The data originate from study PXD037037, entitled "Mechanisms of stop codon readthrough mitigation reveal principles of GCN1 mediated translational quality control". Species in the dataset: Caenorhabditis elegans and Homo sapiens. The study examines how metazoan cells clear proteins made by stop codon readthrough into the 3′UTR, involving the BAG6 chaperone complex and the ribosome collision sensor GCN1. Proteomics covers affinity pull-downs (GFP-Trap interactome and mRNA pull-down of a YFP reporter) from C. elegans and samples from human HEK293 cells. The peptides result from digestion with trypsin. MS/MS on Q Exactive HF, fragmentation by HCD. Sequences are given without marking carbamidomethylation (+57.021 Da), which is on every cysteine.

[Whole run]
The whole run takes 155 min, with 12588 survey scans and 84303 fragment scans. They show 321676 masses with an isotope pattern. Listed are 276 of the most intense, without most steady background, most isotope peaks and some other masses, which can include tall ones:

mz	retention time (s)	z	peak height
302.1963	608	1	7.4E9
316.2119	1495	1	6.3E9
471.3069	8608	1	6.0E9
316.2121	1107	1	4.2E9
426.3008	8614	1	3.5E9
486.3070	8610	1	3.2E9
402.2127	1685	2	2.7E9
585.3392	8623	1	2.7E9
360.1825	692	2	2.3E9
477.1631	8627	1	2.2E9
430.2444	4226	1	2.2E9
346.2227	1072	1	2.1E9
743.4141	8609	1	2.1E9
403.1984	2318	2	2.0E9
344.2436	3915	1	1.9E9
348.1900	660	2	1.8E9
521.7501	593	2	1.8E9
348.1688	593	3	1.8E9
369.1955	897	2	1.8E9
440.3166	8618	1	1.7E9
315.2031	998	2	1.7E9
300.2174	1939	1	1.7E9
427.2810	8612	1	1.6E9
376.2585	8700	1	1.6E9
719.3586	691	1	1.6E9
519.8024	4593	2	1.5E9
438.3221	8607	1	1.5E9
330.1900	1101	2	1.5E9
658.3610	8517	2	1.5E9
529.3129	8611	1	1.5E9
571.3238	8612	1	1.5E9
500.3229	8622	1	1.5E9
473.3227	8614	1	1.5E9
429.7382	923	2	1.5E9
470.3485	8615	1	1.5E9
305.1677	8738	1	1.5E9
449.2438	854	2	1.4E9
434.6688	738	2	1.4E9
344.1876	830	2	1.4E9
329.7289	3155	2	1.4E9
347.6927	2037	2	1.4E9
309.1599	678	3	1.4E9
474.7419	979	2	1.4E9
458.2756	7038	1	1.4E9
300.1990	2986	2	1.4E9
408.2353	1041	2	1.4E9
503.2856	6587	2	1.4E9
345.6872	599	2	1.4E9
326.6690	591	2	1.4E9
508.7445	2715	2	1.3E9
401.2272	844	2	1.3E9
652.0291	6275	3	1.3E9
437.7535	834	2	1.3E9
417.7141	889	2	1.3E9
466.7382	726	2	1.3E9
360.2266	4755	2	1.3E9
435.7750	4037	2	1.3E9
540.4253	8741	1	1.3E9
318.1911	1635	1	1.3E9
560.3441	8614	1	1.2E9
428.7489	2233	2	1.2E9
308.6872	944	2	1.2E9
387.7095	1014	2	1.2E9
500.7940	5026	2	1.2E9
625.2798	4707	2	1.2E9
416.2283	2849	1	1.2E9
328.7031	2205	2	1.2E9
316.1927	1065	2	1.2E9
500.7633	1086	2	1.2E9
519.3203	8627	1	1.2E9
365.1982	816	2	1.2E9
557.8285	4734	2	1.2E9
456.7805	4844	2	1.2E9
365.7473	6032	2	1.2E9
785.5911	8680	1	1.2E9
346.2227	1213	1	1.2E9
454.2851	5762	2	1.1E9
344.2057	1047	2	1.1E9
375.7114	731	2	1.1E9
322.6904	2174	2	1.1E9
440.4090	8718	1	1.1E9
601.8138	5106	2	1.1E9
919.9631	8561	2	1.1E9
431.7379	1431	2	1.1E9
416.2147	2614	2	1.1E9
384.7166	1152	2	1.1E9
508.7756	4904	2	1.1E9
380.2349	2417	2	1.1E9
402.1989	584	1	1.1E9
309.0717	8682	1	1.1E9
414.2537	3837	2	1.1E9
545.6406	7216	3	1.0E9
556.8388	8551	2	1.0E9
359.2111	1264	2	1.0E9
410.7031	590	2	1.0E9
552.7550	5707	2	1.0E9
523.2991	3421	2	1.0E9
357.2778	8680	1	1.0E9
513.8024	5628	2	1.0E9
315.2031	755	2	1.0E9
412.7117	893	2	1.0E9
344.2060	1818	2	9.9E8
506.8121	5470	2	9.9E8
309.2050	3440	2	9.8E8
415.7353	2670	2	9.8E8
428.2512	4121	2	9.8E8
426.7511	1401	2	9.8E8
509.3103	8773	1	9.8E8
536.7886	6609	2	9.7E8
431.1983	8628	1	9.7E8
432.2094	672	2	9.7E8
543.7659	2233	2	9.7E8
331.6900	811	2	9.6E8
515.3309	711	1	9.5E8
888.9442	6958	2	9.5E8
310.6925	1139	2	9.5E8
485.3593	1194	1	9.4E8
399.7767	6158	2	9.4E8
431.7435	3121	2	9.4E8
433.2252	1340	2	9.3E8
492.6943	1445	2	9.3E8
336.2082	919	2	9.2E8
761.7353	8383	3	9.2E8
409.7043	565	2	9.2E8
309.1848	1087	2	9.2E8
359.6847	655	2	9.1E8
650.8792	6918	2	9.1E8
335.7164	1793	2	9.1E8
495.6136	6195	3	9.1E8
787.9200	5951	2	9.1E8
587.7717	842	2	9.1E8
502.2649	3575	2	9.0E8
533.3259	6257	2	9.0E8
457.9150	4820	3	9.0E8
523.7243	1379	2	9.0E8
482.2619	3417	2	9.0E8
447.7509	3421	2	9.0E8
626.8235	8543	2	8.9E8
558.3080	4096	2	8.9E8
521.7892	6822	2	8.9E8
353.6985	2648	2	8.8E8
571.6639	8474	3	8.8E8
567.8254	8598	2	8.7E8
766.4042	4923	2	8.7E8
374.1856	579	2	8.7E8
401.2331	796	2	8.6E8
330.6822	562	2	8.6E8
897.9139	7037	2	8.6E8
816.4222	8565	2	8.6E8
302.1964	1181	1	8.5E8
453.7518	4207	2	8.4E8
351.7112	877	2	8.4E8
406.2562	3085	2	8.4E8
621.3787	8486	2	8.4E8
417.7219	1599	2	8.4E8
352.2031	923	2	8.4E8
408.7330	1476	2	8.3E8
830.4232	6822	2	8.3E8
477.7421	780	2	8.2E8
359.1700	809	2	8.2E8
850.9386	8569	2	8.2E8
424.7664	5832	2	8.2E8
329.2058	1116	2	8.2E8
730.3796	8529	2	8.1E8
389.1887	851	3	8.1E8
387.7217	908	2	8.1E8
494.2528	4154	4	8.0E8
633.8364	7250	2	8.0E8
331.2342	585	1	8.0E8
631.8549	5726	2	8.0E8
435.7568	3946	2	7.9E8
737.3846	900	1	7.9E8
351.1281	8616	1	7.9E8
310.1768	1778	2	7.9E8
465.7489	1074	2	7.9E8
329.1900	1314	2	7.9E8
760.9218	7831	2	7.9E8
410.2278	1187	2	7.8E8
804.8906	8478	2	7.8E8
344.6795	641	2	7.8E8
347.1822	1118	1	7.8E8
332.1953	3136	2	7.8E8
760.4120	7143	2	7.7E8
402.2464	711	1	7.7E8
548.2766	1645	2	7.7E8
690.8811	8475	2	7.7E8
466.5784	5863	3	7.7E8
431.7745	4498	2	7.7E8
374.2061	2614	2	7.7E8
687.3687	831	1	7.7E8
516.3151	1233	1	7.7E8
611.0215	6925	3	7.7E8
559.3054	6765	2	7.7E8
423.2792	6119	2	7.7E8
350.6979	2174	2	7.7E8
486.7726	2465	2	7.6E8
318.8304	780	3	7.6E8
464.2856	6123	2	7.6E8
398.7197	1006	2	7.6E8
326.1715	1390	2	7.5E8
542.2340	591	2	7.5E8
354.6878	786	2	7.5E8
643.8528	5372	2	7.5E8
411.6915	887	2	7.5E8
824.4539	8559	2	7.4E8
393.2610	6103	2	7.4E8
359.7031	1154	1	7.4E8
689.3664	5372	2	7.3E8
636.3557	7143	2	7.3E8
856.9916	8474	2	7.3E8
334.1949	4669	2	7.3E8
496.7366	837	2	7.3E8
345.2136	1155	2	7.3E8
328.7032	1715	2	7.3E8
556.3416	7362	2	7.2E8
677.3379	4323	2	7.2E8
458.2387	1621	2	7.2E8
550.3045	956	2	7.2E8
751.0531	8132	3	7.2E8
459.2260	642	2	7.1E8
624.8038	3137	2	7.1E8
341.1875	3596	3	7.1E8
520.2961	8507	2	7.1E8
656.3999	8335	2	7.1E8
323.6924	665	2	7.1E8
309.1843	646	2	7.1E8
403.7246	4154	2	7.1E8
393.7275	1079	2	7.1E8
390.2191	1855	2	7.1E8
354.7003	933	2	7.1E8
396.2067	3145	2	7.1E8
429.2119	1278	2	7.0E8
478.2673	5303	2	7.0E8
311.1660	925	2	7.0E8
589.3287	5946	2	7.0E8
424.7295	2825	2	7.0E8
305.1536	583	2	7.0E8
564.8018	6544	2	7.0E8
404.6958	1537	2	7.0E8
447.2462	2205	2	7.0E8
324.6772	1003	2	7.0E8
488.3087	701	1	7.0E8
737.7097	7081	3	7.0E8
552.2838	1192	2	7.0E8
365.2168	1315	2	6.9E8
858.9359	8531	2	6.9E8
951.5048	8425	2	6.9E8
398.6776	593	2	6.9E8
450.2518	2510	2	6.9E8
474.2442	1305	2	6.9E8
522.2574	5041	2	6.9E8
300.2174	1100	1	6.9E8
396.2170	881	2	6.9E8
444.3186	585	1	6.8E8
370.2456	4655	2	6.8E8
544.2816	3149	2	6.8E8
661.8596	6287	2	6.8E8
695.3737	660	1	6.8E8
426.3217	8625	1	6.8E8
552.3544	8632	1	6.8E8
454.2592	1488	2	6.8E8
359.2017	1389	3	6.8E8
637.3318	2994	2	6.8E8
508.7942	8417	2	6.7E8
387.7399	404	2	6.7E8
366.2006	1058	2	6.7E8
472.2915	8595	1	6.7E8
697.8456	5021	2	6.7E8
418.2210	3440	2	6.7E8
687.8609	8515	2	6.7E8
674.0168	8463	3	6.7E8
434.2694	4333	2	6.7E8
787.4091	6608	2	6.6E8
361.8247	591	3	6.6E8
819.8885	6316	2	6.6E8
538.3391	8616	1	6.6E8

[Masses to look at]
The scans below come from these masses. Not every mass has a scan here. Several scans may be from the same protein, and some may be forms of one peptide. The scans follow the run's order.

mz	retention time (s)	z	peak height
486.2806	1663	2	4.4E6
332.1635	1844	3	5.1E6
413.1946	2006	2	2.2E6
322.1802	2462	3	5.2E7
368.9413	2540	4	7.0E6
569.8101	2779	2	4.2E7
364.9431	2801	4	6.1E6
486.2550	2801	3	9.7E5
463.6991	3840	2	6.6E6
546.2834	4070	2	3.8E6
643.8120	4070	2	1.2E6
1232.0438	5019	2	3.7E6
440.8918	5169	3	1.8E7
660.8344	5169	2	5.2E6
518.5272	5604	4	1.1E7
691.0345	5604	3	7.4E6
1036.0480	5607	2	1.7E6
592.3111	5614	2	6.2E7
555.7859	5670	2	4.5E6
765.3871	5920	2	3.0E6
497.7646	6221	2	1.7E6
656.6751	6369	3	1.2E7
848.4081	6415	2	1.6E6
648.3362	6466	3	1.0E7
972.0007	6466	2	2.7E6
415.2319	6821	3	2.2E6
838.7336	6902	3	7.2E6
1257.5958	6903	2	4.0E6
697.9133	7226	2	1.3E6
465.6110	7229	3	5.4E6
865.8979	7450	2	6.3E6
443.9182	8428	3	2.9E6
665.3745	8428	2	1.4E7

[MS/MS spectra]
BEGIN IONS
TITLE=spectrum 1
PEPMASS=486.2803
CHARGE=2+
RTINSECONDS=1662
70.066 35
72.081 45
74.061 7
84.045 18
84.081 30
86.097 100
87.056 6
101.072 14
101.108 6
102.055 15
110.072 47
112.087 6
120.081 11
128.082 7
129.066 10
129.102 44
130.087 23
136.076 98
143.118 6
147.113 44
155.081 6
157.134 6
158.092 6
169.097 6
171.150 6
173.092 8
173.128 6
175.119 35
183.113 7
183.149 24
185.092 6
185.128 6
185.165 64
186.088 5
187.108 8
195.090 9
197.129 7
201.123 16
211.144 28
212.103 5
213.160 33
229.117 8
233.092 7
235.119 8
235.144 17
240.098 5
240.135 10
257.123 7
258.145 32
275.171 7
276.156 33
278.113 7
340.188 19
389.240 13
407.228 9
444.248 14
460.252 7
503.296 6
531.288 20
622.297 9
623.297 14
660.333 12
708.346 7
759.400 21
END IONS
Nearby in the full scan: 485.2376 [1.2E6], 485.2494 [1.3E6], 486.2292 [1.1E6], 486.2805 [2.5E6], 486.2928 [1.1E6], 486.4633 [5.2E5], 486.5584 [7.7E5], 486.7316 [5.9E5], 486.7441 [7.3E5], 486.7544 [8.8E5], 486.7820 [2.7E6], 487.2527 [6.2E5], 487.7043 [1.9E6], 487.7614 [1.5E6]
Assignments: 147.113: y1; 275.171: y2; 460.252: y4; 531.288: y5; 660.333: y6; 759.400: y7; 213.160: b2; 129.102: y1-H2O; 130.087: y1-NH3; 258.145: y2-NH3; 185.165: a2; 257.123: int. AGQ; 72.081: imm. V; 84.045: imm. E-H2O; 84.081: imm. K-NH3; 86.097: imm. L/I; 101.072: imm. Q; 101.108: imm. K; 102.055: imm. E
Match: IVVEAGQQK 99%
Protein: PUD1_2 domain-containing protein (ifas-1, Q4W516)

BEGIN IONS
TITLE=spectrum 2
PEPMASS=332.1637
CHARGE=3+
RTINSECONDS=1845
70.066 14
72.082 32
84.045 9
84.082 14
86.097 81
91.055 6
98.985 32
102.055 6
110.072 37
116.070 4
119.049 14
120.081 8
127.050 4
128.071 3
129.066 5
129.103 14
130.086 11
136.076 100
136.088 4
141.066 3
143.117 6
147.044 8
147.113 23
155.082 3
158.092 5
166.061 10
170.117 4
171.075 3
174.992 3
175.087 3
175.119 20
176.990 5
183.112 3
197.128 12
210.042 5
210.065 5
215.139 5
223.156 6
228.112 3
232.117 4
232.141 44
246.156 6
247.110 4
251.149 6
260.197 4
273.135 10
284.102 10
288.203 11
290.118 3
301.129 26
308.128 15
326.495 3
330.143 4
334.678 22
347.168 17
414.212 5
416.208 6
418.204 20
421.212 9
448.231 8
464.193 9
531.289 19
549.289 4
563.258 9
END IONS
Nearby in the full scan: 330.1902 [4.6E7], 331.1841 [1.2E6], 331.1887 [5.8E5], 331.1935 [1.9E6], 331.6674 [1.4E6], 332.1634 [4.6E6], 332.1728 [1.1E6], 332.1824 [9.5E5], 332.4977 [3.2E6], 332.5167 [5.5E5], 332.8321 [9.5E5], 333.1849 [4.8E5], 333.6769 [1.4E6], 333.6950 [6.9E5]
Assignments: 175.119: y1; 232.141: y2; 347.168: y3; 418.204: y4; 531.289: y5; 334.678: y6(2+); 416.208: y7(2+); 464.193: b3; 158.092: y1-NH3; 330.143: y3-NH3; 223.156: int. HL-CO; 251.149: int. HL; 273.135: int. YH-CO; 301.129: int. YH; 414.212: int. YHL; 86.097: imm. L/I; 110.072: imm. H; 136.076: imm. Y
Match: YYHLAN(+0.98)GR 99%
Protein: Alternative N-terminal open reading frame of ZYX-1 (azyx-1, A0A9J5HVW4)

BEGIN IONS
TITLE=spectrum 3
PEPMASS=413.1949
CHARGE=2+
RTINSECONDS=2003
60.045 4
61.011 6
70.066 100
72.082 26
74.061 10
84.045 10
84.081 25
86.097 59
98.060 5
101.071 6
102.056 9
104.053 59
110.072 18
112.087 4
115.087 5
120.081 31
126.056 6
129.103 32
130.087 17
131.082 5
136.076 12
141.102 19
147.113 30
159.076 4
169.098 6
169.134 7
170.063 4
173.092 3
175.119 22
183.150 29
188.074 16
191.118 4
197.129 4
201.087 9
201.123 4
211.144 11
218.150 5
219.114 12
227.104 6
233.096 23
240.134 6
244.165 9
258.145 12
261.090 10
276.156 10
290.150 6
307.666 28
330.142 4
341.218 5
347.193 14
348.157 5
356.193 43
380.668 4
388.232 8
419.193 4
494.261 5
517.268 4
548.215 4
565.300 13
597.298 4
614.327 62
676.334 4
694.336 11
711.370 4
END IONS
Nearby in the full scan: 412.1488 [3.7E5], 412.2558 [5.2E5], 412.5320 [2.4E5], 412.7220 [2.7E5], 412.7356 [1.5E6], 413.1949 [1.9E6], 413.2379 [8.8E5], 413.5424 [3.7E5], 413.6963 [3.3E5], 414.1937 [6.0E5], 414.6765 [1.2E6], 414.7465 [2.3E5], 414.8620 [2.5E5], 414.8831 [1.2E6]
Assignments: 147.113: y1; 276.156: y2; 347.193: y3; 494.261: y4; 565.300: y5; 694.336: y6; 261.090: b2; 129.103: y1-H2O; 130.087: y1-NH3; 258.145: y2-H2O; 676.334: y6-H2O; 233.096: a2; 290.150: int. AFA; 330.142: int. EAF-H2O; 348.157: int. EAF; 419.193: int. EAFA; 84.045: imm. E-H2O; 84.081: imm. K-NH3; 102.056: imm. E; 104.053: imm. M; 120.081: imm. F
Match: MEAFAEK 99%
Protein: Hypoxia up-regulated protein 1 (CELE_T24H7.2, Q22758)

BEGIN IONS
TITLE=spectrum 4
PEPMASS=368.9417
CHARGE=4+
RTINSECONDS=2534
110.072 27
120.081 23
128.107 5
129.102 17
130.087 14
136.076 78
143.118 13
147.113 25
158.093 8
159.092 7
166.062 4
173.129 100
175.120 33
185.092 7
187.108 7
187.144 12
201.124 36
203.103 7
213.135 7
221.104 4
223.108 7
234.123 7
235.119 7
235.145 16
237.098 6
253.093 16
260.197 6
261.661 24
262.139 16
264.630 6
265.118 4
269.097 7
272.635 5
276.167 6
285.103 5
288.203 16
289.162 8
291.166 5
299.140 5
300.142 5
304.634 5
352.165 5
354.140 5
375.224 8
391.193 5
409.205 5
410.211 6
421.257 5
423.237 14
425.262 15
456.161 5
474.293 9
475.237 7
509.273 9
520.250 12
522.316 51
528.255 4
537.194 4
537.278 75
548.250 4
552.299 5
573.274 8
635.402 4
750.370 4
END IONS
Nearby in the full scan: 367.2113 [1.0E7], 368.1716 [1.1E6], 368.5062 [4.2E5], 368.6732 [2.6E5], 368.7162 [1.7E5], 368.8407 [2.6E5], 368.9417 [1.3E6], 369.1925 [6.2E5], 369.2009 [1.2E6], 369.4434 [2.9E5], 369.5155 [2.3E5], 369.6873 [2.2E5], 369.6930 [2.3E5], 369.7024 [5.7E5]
Assignments: 175.120: y1; 288.203: y2; 425.262: y3; 213.135: y3(2+); 522.316: y4; 261.661: y4(2+); 635.402: y5; 285.103: b2; 537.194: b4; 269.097: b4(2+); 158.093: y1-NH3; 221.104: b2-CH4SO; 352.165: int. HDV; 110.072: imm. H
Match: M(+15.99)HHDVTTIPHLR 99%
Protein: Alternative N-terminal open reading frame of ZYX-1 (azyx-1, A0A9J5HVW4)

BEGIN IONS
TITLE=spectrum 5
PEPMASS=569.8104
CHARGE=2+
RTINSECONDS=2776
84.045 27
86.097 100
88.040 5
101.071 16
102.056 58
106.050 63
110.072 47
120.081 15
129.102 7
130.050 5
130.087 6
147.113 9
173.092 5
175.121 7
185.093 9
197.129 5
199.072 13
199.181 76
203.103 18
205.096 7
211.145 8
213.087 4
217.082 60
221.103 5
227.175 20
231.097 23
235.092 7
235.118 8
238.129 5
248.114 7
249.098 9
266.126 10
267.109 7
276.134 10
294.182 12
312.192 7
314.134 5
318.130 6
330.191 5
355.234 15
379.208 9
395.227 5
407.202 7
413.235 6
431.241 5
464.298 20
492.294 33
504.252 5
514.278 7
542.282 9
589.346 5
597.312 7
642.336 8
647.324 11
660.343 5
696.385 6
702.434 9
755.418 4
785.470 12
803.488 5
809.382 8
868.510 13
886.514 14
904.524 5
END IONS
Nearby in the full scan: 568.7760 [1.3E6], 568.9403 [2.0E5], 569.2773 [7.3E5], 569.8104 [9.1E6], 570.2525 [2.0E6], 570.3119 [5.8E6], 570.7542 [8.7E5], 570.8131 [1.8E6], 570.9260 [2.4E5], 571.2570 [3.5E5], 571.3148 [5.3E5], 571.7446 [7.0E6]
Assignments: 106.050: y1; 235.092: y2; 647.324: y6; 227.175: b2; 355.234: b3; 492.294: b4; 589.346: b5; 702.434: b6; 803.488: b7; 904.524: b8; 88.040: y1-H2O; 217.082: y2-H2O; 318.130: y3-H2O; 785.470: b7-H2O; 886.514: b8-H2O; 199.181: a2; 464.298: a4; 185.093: int. TT-H2O; 203.103: int. TT; 211.145: int. PL; 213.087: int. TE-H2O; 231.097: int. TE; 235.118: int. HP; 238.129: int. QH-CO; 266.126: int. QH; 294.182: int. PLT-H2O; 312.192: int. PLT; 379.208: int. IQH; 542.282: int. PLTTE; 84.045: imm. E-H2O; 86.097: imm. L/I; 101.071: imm. Q; 102.056: imm. E; 110.072: imm. H
Match: IIQHPLTTES 99%
Protein: Large ribosomal subunit protein uL23A (rpl-23A.1, P48162)

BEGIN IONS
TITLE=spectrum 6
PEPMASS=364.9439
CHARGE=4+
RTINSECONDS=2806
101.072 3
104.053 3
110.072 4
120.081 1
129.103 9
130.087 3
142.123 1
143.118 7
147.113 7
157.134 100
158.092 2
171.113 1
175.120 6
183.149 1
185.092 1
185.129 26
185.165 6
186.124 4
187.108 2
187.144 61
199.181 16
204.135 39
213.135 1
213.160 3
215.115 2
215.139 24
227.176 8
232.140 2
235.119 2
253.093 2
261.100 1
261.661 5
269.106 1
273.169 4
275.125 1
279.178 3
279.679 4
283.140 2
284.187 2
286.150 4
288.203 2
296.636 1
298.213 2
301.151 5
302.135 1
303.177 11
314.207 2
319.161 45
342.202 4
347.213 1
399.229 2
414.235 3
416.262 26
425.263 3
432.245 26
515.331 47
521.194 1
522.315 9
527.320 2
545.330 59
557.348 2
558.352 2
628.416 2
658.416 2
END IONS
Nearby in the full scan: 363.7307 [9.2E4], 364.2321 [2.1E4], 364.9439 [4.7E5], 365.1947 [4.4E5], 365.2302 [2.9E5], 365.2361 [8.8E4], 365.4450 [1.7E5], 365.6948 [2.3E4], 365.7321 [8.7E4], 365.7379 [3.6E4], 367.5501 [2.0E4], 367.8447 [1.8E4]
Compared with scan 4, this peptide measures about 15.99 Da lighter. Recurring here: scan 4's y1, y2, y3, y3(2+), y4 and y4(2+). Shifted by that mass, divided by the ion's charge: scan 4's b2 to 269.106, b4 to 521.194, b4(2+) to 261.100.
Assignments: 175.120: y1; 288.203: y2; 425.263: y3; 213.135: y3(2+); 522.315: y4; 261.661: y4(2+); 269.106: b2; 521.194: b4; 261.100: b4(2+); 158.092: y1-NH3; 104.053: imm. M; 110.072: imm. H
Match: MHHDVTTIPHLR 90%
Protein: Alternative N-terminal open reading frame of ZYX-1 (azyx-1, A0A9J5HVW4)

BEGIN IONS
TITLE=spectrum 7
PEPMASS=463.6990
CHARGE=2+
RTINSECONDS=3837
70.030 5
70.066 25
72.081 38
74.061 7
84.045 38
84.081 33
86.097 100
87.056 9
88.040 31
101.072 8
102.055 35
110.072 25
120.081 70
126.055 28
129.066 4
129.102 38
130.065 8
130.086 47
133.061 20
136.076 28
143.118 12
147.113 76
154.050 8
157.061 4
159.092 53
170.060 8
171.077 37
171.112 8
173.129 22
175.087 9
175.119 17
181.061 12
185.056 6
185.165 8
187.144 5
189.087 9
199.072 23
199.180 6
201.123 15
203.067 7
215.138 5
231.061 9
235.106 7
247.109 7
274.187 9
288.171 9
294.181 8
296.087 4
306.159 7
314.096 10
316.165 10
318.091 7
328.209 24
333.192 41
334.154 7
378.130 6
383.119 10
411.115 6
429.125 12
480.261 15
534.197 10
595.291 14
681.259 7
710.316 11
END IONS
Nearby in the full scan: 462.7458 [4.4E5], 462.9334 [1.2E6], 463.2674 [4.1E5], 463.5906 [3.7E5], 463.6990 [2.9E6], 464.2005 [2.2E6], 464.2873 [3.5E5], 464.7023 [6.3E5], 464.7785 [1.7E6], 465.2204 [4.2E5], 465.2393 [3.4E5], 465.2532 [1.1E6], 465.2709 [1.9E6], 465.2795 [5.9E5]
Assignments: 147.113: y1; 333.192: y2; 480.261: y3; 595.291: y4; 710.316: y5; 129.102: y1-H2O; 130.086: y1-NH3; 316.165: y2-NH3; 199.072: b2-H2O; 314.096: b3-H2O; 429.125: b4-H2O; 102.055: a1; 189.087: a2; 318.091: int. SDD; 378.130: int. DDF; 84.045: imm. E-H2O; 84.081: imm. K-NH3; 88.040: imm. D; 120.081: imm. F; 159.092: imm. W
Match: ESDDFWK 99%
Protein: ALG-1 INteracting protein (ain-1, Q17740)

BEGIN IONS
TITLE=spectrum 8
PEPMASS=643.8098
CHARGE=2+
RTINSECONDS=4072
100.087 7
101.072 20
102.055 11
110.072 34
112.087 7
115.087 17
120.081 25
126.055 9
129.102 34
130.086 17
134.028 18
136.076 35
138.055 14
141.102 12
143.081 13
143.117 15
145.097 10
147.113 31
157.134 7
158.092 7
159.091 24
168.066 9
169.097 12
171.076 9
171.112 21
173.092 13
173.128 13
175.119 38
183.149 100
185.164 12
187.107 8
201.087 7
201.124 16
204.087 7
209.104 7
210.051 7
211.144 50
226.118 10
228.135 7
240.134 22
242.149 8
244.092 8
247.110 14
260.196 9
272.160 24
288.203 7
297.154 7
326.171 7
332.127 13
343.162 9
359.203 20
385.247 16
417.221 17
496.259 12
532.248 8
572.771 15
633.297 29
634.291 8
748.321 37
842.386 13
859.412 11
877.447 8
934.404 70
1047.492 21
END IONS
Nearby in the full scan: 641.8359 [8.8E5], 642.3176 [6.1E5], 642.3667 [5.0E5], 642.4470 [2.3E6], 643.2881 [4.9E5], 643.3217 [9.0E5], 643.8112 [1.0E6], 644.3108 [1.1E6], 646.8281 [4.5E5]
Assignments: 175.119: y1; 417.221: y3; 532.248: y4; 633.297: y5; 748.321: y6; 934.404: y7; 1047.492: y8; 572.771: y9(2+); 143.081: b2; 240.134: b3; 158.092: y1-NH3; 115.087: a2; 101.072: imm. Q; 112.087: imm. R-NH3; 159.091: imm. W
Match: AAPLWDTDNQR 99%
Protein: CBS domain-containing protein (aakg-1, A0A1T5HUK9)

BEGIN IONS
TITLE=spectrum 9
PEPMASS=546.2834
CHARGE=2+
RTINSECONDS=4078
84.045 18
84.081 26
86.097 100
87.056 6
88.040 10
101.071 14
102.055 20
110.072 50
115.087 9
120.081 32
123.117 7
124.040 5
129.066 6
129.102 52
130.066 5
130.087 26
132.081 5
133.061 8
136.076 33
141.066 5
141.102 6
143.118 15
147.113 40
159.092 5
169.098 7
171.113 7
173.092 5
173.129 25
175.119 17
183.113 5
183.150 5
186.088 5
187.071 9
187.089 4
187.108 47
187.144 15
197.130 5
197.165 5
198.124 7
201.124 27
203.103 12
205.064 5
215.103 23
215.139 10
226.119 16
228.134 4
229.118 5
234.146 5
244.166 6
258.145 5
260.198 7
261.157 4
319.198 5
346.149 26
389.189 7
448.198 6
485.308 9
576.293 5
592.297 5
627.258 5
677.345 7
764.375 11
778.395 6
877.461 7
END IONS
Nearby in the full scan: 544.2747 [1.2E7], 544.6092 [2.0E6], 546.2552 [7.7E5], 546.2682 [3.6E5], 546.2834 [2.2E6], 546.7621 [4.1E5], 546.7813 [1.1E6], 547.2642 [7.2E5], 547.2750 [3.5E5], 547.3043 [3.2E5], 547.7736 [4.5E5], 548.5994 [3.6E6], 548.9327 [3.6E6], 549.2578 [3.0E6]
Assignments: 147.113: y1; 319.198: y3; 576.293: y6; 677.345: y7; 764.375: y8; 877.461: y9; 215.103: b2; 129.102: y1-H2O; 130.087: y1-NH3; 88.040: a1; 187.108: a2; 84.081: imm. K-NH3; 86.097: imm. L/I
Match: DVLSTAADATK 99%
Protein: Antitoxin (tpan-1, Q9XXE2)

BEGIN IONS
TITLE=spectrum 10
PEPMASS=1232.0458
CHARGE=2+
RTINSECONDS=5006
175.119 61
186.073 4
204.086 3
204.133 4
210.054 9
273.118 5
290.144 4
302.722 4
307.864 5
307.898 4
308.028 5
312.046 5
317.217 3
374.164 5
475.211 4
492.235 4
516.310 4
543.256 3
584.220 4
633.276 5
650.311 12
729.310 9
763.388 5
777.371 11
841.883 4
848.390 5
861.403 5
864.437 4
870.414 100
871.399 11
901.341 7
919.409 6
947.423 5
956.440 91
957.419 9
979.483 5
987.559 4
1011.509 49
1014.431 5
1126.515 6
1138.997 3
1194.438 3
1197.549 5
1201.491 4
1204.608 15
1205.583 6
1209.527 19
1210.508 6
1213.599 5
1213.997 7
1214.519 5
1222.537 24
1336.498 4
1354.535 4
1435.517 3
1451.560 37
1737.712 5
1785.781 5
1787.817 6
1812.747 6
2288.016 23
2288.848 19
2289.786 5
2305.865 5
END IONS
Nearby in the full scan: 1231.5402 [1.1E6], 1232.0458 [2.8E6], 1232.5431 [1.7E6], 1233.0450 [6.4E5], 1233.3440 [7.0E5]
Assignments: nothing assigned
Match: none found

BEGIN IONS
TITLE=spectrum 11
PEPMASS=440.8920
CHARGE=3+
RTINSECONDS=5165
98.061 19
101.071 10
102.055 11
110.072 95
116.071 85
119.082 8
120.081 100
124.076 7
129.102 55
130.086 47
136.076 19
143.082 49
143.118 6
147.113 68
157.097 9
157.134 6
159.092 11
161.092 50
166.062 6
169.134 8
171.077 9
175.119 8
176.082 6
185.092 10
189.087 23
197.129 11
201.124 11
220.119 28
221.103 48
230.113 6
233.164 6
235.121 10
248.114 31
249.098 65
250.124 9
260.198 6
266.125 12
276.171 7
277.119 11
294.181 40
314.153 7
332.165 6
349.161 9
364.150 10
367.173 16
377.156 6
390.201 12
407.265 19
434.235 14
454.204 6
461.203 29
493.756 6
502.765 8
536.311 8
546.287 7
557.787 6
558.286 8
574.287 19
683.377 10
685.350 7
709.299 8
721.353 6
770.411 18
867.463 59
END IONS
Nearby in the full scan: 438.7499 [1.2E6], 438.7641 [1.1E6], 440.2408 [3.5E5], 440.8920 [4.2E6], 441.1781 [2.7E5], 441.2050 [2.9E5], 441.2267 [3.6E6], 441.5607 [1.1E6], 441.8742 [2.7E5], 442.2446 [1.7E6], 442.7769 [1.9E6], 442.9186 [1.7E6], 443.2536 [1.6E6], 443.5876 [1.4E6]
Assignments: 147.113: y1; 294.181: y2; 407.265: y3; 536.311: y4; 683.377: y5; 770.411: y6; 867.463: y7; 434.235: y7(2+); 502.765: y8(2+); 189.087: b2; 454.204: b4; 129.102: y1-H2O; 130.086: y1-NH3; 276.171: y2-H2O; 493.756: y8-H2O(2+); 557.787: y9-H2O(2+); 558.286: y9-NH3(2+); 171.077: b2-H2O; 161.092: a2; 157.097: int. PS-CO; 185.092: int. PS; 230.113: int. TQ; 235.121: int. HP; 266.125: int. QH; 277.119: int. FE; 349.161: int. TQH-H2O; 364.150: int. SFE; 367.173: int. TQH; 390.201: int. FEL; 461.203: int. PSFE; 574.287: int. PSFEL; 721.353: int. PSFELF; 101.071: imm. Q; 102.055: imm. E; 110.072: imm. H; 120.081: imm. F
Match: STQHPSFELFK 99%
Protein: Hypoxia up-regulated protein 1 (CELE_T24H7.2, Q22758)

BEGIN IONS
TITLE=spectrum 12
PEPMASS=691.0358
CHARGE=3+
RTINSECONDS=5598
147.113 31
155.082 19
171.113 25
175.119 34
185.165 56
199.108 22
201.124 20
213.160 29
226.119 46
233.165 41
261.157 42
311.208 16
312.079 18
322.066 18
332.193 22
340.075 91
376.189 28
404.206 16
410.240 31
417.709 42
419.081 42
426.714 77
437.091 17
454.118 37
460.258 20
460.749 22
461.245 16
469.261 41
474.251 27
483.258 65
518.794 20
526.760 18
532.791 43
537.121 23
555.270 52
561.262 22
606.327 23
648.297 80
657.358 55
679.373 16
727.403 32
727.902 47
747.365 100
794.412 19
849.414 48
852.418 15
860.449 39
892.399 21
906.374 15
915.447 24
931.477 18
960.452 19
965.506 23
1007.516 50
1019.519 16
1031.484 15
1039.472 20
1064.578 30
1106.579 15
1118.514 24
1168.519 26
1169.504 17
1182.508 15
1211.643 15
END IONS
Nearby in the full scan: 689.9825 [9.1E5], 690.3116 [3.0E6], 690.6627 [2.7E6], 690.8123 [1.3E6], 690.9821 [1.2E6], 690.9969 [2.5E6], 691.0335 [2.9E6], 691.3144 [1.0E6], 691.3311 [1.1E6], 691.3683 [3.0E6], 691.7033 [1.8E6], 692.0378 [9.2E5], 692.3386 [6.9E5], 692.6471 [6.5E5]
Assignments: 147.113: y1; 261.157: y2; 332.193: y3; 561.262: y5; 648.297: y6; 747.365: y7; 860.449: y8; 1007.516: y9; 1106.579: y10; 915.447: y16(2+); 376.189: b6(2+); 852.418: b7; 426.714: b7(2+); 965.506: b8; 483.258: b8(2+); 1064.578: b9; 532.791: b9(2+); 1211.643: b10; 606.327: b10(2+); 417.709: b7-H2O(2+); 474.251: b8-H2O(2+); 185.165: int. LV-CO; 213.160: int. LV
Match: KIEEHNTLVFIVSNDANK 99%
Protein: Large ribosomal subunit protein uL23A (rpl-23A.1, P48162)

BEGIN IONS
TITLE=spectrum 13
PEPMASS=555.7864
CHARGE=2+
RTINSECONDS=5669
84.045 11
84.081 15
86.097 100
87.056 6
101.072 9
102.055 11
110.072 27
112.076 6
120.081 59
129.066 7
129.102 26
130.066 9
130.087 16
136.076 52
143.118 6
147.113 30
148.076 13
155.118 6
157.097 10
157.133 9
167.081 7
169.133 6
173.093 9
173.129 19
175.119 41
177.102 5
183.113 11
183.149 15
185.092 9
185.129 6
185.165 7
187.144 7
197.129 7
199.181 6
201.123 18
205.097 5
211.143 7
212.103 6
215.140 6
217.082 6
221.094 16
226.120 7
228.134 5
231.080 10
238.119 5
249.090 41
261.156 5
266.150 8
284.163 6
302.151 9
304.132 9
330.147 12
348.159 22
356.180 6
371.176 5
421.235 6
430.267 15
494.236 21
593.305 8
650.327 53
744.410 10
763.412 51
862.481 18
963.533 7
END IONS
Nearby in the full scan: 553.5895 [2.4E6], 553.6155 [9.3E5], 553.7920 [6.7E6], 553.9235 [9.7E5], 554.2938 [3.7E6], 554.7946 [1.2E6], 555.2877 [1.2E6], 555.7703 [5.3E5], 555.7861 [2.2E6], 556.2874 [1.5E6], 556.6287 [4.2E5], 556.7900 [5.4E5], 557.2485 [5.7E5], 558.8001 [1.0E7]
Assignments: 175.119: y1; 494.236: y4; 593.305: y5; 650.327: y6; 763.412: y7; 862.481: y8; 963.533: y9; 249.090: b2; 348.159: b3; 185.092: b2-CH4SO; 231.080: b2-H2O; 284.163: b3-CH4SO; 330.147: b3-H2O; 221.094: a2; 129.102: int. GV-CO; 157.097: int. GV; 173.129: int. TV-CO; 177.102: int. GF-CO; 183.113: int. TV-H2O; 201.123: int. TV; 205.097: int. GF; 86.097: imm. L/I; 120.081: imm. F
Match: M(+15.99)TVLGVGFDR 99%
Protein: Hypoxia up-regulated protein 1 (CELE_T24H7.2, Q22758)

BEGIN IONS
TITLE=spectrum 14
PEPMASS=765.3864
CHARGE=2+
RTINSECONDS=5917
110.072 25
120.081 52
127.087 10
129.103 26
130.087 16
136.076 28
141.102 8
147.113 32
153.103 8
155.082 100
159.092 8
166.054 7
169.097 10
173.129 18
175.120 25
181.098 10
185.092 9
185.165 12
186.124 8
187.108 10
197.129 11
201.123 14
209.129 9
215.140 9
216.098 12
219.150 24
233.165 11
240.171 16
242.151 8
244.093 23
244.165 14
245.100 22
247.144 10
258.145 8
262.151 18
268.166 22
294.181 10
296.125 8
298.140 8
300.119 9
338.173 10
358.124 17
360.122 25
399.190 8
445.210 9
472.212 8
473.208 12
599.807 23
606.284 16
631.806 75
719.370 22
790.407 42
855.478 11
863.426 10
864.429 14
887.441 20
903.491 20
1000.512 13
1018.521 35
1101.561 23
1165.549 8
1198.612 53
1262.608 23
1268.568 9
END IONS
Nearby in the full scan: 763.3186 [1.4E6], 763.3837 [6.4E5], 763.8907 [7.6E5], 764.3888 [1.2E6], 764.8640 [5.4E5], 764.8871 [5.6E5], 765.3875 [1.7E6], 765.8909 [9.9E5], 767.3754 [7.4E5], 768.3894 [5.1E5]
Assignments: 175.120: y1; 262.151: y2; 606.284: y5; 719.370: y6; 790.407: y7; 903.491: y8; 1018.521: y9; 1165.549: y10; 1262.608: y11; 631.806: y11(2+); 155.082: b2; 268.166: b3; 1000.512: y9-H2O; 1101.561: y10-CH4SO; 1198.612: y11-CH4SO; 599.807: y11-CH4SO(2+); 127.087: a2; 240.171: a3; 360.122: int. PM(+15.99)D; 473.208: int. IPM(+15.99)D
Match: PGIPM(+15.99)DIALNTESR 98%
Protein: Hypoxia up-regulated protein 1 (CELE_T24H7.2, Q22758)

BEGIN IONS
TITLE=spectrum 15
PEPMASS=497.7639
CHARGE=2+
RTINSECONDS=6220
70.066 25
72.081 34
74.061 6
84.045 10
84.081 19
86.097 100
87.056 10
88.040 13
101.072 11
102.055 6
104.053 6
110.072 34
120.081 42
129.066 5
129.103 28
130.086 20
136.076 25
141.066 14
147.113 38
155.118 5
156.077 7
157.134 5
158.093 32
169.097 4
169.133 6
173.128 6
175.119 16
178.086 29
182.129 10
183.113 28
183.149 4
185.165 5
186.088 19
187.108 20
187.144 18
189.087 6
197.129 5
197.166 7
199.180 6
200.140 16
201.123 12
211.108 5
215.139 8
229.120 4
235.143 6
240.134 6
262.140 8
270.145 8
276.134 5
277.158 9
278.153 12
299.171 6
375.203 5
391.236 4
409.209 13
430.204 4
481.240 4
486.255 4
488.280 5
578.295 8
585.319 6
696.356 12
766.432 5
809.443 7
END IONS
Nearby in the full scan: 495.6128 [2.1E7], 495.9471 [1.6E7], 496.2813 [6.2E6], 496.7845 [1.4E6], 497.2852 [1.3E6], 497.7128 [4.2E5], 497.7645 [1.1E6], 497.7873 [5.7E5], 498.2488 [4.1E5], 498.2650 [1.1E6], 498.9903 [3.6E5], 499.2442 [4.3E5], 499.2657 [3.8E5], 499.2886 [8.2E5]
Assignments: 147.113: y1; 262.140: y2; 409.209: y3; 696.356: y6; 809.443: y7; 186.088: b2; 299.171: b3; 129.103: y1-H2O; 130.086: y1-NH3; 87.056: a1; 158.093: a2; 84.081: imm. K-NH3; 86.097: imm. L/I; 88.040: imm. D; 120.081: imm. F
Match: NALSSIFDK 99%
Protein: Antitoxin (tpan-1, Q9XXE2)

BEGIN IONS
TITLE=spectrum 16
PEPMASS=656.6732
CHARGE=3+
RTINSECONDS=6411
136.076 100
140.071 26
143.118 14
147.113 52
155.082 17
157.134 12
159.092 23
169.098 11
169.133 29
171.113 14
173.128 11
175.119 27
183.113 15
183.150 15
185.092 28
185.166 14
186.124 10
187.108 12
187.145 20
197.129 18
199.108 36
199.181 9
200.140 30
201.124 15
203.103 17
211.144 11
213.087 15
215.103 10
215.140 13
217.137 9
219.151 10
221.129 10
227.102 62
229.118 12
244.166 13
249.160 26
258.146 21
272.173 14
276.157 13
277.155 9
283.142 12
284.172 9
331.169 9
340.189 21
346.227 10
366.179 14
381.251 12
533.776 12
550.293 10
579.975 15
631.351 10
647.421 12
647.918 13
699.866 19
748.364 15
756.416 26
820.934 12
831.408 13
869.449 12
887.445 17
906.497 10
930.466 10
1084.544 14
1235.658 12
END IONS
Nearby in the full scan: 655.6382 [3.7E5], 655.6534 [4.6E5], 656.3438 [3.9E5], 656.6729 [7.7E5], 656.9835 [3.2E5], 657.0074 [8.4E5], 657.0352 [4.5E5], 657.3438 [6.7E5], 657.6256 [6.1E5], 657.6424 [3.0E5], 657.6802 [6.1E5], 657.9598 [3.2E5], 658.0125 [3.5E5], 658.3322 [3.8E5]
Assignments: 147.113: y1; 276.157: y2; 906.497: y7; 1235.658: y10; 699.866: y11(2+); 756.416: y12(2+); 820.934: y13(2+); 869.449: y14(2+); 579.975: y14(3+); 258.146: y2-H2O; 631.351: y5-H2O; 213.087: b2-H2O; 203.103: a2; 340.189: int. PEL; 136.076: imm. Y
Match: ETPELYETVTRPYIEK 99%
Protein: m7GpppX diphosphatase (dcs-1, G5EFS4)

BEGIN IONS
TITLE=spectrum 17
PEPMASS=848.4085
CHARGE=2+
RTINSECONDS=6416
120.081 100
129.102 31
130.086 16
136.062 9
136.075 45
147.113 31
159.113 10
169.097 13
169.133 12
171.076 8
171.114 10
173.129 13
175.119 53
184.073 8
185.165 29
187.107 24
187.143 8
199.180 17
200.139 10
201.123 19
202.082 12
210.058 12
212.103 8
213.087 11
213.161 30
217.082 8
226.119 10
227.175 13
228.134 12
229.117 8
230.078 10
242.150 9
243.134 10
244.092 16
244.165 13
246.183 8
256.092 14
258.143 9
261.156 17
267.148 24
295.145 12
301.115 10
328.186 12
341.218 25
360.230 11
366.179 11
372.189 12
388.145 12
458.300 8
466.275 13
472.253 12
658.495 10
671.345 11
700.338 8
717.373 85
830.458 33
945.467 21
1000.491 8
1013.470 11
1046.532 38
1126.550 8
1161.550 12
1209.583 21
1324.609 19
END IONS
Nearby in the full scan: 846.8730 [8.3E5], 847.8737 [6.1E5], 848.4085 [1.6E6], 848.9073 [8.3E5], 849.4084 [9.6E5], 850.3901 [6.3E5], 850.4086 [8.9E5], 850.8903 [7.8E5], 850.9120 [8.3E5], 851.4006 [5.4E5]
Assignments: 175.119: y1; 717.373: y6; 830.458: y7; 1046.532: y9; 1209.583: y10; 1324.609: y11; 187.107: b2; 372.189: b4; 700.338: y6-NH3; 169.097: b2-H2O; 226.119: b3-H2O; 159.113: a2; 301.115: int. GQD; 388.145: int. SGQD; 136.075: imm. Y
Match: VSGQDYTDIPLSNMR 99%
Protein: Dihydrolipoyllysine-residue acetyltransferase component of pyruvate dehydrogenase complex, mitochondrial (dlat-1, Q19749)

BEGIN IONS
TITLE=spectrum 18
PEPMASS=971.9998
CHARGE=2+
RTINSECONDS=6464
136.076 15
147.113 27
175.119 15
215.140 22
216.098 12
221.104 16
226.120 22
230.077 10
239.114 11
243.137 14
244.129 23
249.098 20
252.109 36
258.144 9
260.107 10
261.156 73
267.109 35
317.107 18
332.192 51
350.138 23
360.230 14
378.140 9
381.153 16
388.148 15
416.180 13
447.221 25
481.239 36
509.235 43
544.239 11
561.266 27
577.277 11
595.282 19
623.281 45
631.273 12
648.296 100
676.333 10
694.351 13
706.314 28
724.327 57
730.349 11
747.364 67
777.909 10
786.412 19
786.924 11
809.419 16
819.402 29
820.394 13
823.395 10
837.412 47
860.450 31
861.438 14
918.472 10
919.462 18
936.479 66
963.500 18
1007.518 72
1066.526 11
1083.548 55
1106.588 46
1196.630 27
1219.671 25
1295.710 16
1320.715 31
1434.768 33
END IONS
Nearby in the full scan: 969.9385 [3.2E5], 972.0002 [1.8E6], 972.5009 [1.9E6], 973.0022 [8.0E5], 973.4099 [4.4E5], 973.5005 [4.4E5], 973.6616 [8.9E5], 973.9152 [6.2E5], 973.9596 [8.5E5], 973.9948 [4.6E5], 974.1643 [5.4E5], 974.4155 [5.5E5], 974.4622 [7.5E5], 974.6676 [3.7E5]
Relative to scan 12, this peptide measures about 128.10 Da lighter. Shared peaks include that scan's y2, y3, y5, y6, y7, y8, y9 and y10. Moved by the same mass: scan 12's b7 to 724.327 (b6 here), b8 to 837.412 (b7 here), b9 to 936.479 (b8 here), b10 to 1083.548 (b9 here).
Assignments: 147.113: y1; 261.156: y2; 332.192: y3; 447.221: y4; 561.266: y5; 648.296: y6; 747.364: y7; 860.450: y8; 1007.518: y9; 1106.588: y10; 1219.671: y11; 1320.715: y12; 1434.768: y13; 786.412: y14(2+); 243.137: b2; 509.235: b4; 623.281: b5; 724.327: b6; 837.412: b7; 936.479: b8; 1083.548: b9; 1196.630: b10; 1295.710: b11; 244.129: y2-NH3; 544.239: y5-NH3; 631.273: y6-NH3; 777.909: y14-NH3(2+); 706.314: b6-H2O; 819.402: b7-H2O; 820.394: b7-NH3; 918.472: b8-H2O; 919.462: b8-NH3; 1066.526: b9-NH3; 215.140: a2; 481.239: a4; 595.282: a5; 809.419: a7; 216.098: int. NT; 230.077: int. ND; 239.114: int. EH-CO; 249.098: int. EH-H2O; 252.109: int. HN; 267.109: int. EH; 317.107: int. SND; 360.230: int. LVF; 381.153: int. EHN; 388.148: int. SNDA; 416.180: int. VSND
Match: IEEHNTLVFIVSNDANK 99%
Protein: Large ribosomal subunit protein uL23A (rpl-23A.1, P48162)

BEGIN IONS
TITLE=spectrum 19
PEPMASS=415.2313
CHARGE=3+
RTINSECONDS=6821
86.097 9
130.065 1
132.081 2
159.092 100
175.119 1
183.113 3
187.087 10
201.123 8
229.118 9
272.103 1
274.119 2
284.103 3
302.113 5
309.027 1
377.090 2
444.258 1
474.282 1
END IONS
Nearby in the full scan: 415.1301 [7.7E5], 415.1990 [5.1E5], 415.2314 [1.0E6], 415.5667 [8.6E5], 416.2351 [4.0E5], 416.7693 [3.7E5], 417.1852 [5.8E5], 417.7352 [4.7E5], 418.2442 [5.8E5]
Assignments: 175.119: y1; 474.282: y3; 201.123: b2; 183.113: b2-H2O; 86.097: imm. L/I; 159.092: imm. W
Match: TVDGAVGAVWLR 90%
Protein: Dihydrolipoyllysine-residue acetyltransferase component of pyruvate dehydrogenase complex, mitochondrial (dlat-1, Q19749)

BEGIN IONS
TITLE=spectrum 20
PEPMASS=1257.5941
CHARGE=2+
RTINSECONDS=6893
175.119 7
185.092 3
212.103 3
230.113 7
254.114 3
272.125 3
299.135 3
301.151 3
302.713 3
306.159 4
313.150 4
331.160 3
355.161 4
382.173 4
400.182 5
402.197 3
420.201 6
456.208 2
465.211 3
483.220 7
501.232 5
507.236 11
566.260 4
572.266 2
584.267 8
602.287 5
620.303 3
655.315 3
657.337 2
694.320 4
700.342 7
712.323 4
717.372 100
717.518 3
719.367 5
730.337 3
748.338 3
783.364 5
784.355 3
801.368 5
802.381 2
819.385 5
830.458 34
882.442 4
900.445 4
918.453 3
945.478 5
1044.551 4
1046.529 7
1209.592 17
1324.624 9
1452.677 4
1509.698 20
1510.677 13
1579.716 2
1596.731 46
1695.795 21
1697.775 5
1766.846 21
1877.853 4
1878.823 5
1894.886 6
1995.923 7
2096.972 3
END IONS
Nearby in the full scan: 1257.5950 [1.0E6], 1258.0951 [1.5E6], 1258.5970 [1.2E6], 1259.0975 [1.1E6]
Compared with scan 17, this peptide measures about 818.37 Da heavier. The peaks in common include scan 17's y1, y6, y7, y9, y10 and y11.
Assignments: 175.119: y1; 306.159: y2; 420.201: y3; 507.236: y4; 717.372: y6; 830.458: y7; 945.478: y8; 1046.529: y9; 1209.592: y10; 1324.624: y11; 1452.677: y12; 1509.698: y13; 1596.731: y14; 1695.795: y15; 1766.846: y16; 1995.923: y18; 2096.972: y19; 230.113: b3; 748.338: b8; 819.385: b9; 918.453: b10; 1894.886: b19; 700.342: y6-NH3; 1579.716: y14-NH3; 212.103: b3-H2O; 299.135: b4-H2O; 400.182: b5-H2O; 501.232: b6-H2O; 730.337: b8-H2O; 801.368: b9-H2O; 900.445: b10-H2O; 1877.853: b19-NH3; 301.151: int. TQA; 313.150: int. TTQ-H2O; 331.160: int. TTQ; 402.197: int. TTQA
Match: GATSTTTQAVSGQDYTDIPLSNMR 99%
Protein: Dihydrolipoyllysine-residue acetyltransferase component of pyruvate dehydrogenase complex, mitochondrial (dlat-1, Q19749)

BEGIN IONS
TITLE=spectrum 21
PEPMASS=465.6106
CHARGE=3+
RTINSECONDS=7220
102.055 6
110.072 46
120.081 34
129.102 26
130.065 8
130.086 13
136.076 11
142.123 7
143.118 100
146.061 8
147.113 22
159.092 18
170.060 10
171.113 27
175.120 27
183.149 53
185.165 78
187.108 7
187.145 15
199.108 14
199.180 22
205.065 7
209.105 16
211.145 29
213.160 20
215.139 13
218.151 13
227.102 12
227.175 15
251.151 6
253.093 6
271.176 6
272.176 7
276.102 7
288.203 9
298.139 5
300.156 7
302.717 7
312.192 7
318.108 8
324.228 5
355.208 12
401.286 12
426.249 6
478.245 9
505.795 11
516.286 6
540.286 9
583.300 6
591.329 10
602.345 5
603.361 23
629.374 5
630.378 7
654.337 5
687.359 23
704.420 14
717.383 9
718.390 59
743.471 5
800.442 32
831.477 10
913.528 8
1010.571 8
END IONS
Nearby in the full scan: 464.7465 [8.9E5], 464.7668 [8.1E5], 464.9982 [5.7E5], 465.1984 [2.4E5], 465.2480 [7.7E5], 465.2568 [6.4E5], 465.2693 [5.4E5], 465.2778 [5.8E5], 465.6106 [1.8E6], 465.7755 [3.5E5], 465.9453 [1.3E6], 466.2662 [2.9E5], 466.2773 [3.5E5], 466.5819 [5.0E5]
Assignments: 147.113: y1; 218.151: y2; 355.208: y3; 426.249: y4; 540.286: y5; 687.359: y6; 800.442: y7; 913.528: y8; 1010.571: y9; 505.795: y9(2+); 171.113: b2; 129.102: y1-H2O; 130.086: y1-NH3; 143.118: a2; 312.192: int. ITP; 324.228: int. PII; 110.072: imm. H; 120.081: imm. F
Match: GLITPIIFNAHAK 99%
Protein: Dihydrolipoyllysine-residue acetyltransferase component of pyruvate dehydrogenase complex, mitochondrial (dlat-1, Q19749)

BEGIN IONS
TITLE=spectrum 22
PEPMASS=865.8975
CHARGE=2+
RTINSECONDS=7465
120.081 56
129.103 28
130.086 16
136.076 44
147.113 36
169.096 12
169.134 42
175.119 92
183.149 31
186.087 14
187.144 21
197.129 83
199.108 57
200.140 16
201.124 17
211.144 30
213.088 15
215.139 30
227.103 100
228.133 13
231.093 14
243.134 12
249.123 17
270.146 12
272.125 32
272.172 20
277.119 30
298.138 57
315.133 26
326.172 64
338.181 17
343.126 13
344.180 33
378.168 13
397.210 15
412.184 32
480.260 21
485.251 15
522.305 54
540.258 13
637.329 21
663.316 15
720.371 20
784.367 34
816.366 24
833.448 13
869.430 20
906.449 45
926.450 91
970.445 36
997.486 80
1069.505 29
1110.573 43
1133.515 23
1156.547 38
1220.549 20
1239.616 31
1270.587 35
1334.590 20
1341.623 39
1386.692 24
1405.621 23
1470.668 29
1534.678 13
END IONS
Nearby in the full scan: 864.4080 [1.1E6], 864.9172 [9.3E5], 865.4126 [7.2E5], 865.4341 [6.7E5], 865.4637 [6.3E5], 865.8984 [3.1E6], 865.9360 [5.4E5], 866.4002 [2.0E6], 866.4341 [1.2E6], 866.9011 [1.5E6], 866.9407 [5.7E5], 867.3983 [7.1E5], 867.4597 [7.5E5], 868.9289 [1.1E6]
Assignments: 175.119: y1; 522.305: y4; 637.329: y5; 784.367: y6; 970.445: y7; 1133.515: y8; 1220.549: y9; 1334.590: y10; 1405.621: y11; 1534.678: y12; 816.366: y13(2+); 197.129: b2; 326.172: b3; 397.210: b4; 720.371: y6-CH4SO; 906.449: y7-CH4SO; 1156.547: y9-CH4SO; 1270.587: y10-CH4SO; 1341.623: y11-CH4SO; 1470.668: y12-CH4SO; 169.134: a2; 298.138: int. PEA; 315.133: int. EAN; 412.184: int. PEAN; 120.081: imm. F; 136.076: imm. Y
Match: VPEANSYWM(+15.99)DSFIR 99%
Protein: Dihydrolipoyllysine-residue acetyltransferase component of pyruvate dehydrogenase complex, mitochondrial (dlat-1, Q19749)

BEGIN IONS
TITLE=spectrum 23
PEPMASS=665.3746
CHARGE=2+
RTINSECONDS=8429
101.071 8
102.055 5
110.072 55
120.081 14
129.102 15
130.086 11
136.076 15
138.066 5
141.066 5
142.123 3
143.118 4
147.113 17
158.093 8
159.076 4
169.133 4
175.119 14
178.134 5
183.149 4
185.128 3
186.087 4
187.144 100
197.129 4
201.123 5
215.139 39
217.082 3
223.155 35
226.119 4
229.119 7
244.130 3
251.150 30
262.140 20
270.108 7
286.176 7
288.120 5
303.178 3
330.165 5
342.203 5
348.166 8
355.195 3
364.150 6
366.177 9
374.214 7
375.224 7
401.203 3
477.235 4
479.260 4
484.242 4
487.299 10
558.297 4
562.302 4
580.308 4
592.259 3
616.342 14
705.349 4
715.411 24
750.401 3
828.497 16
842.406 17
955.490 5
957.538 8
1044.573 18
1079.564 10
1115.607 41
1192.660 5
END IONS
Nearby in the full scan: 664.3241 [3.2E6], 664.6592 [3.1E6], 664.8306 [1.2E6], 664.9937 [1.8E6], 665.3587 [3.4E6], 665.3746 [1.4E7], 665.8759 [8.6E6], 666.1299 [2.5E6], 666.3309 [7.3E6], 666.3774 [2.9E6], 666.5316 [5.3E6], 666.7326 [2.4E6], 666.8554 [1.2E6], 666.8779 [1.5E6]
Assignments: 175.119: y1; 303.178: y2; 374.214: y3; 487.299: y4; 616.342: y5; 715.411: y6; 828.497: y7; 957.538: y8; 1044.573: y9; 1115.607: y10; 215.139: b2; 286.176: b3; 158.093: y1-NH3; 197.129: b2-H2O; 355.195: b4-H2O; 484.242: b5-H2O; 187.144: a2; 141.066: int. AS-H2O; 159.076: int. AS; 185.128: int. IA; 201.123: int. VE-CO; 217.082: int. SE; 229.119: int. VE; 270.108: int. ASE-H2O; 288.120: int. ASE; 330.165: int. SEI; 342.203: int. EIV; 401.203: int. IASE; 101.071: imm. Q; 102.055: imm. E
Match: TIASEIVELAQR 99%
Protein: Dihydrolipoyllysine-residue acetyltransferase component of pyruvate dehydrogenase complex, mitochondrial (dlat-1, Q19749)

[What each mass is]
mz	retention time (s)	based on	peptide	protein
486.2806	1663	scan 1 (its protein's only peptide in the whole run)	IVVEAGQQK	ifas-1 (rests on one peptide)
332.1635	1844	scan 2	YYHLAN(+0.98)GR	azyx-1
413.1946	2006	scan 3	MEAFAEK	Hypoxia up-regulated protein 1 (Q22758)
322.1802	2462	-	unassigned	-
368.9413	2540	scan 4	M(+15.99)HHDVTTIPHLR	azyx-1
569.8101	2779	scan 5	IIQHPLTTES	rpl-23A.1
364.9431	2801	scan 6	MHHDVTTIPHLR	azyx-1
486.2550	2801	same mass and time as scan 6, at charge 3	MHHDVTTIPHLR	azyx-1
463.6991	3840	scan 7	ESDDFWK	ain-1
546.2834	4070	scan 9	DVLSTAADATK	tpan-1
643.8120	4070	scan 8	AAPLWDTDNQR	aakg-1
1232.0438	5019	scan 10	unassigned	-
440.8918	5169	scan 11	STQHPSFELFK	Hypoxia up-regulated protein 1 (Q22758)
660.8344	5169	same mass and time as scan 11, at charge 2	STQHPSFELFK	Hypoxia up-regulated protein 1 (Q22758)
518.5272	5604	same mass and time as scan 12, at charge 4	KIEEHNTLVFIVSNDANK	rpl-23A.1
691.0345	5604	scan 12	KIEEHNTLVFIVSNDANK	rpl-23A.1
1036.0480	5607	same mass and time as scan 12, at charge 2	KIEEHNTLVFIVSNDANK	rpl-23A.1
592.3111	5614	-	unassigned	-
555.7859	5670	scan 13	M(+15.99)TVLGVGFDR	Hypoxia up-regulated protein 1 (Q22758)
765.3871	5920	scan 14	PGIPM(+15.99)DIALNTESR	Hypoxia up-regulated protein 1 (Q22758)
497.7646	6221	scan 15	NALSSIFDK	tpan-1
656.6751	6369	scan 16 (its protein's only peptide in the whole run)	ETPELYETVTRPYIEK	dcs-1 (rests on one peptide)
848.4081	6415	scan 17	VSGQDYTDIPLSNMR	dlat-1
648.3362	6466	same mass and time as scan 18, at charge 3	IEEHNTLVFIVSNDANK	rpl-23A.1
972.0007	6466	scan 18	IEEHNTLVFIVSNDANK	rpl-23A.1
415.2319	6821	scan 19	TVDGAVGAVWLR	dlat-1
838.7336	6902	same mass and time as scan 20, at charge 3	GATSTTTQAVSGQDYTDIPLSNMR	dlat-1
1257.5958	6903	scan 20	GATSTTTQAVSGQDYTDIPLSNMR	dlat-1
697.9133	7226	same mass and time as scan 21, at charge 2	GLITPIIFNAHAK	dlat-1
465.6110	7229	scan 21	GLITPIIFNAHAK	dlat-1
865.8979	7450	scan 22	VPEANSYWM(+15.99)DSFIR	dlat-1
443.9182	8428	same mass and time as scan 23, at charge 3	TIASEIVELAQR	dlat-1
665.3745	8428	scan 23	TIASEIVELAQR	dlat-1

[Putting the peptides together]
- Scans 2, 4 and 6: 2 peptides of Alternative N-terminal open reading frame of ZYX-1 (azyx-1, A0A9J5HVW4). These scans cover residues 51-58 and 61-72 of its 166 residues.
- Scans 3, 11, 13 and 14: 4 peptides of Hypoxia up-regulated protein 1 (CELE_T24H7.2, Q22758). These scans cover residues 43-56, 98-108, 250-259 and 680-686 of its 925 residues.
- Scans 5, 12 and 18: 3 peptides of Large ribosomal subunit protein uL23A (rpl-23A.1, P48162). These scans cover residues 67-76 and 80-97 of its 147 residues.
- Scans 9 and 15: 2 peptides of Antitoxin (tpan-1, Q9XXE2). These scans cover residues 7-15 and 18-28 of its 76 residues.
- Scans 17, 19, 20, 21, 22 and 23: 6 peptides of Dihydrolipoyllysine-residue acetyltransferase component of pyruvate dehydrogenase complex, mitochondrial (dlat-1, Q19749). These scans cover residues 261-284, 351-364, 380-392, 396-407 and 482-493 of its 507 residues.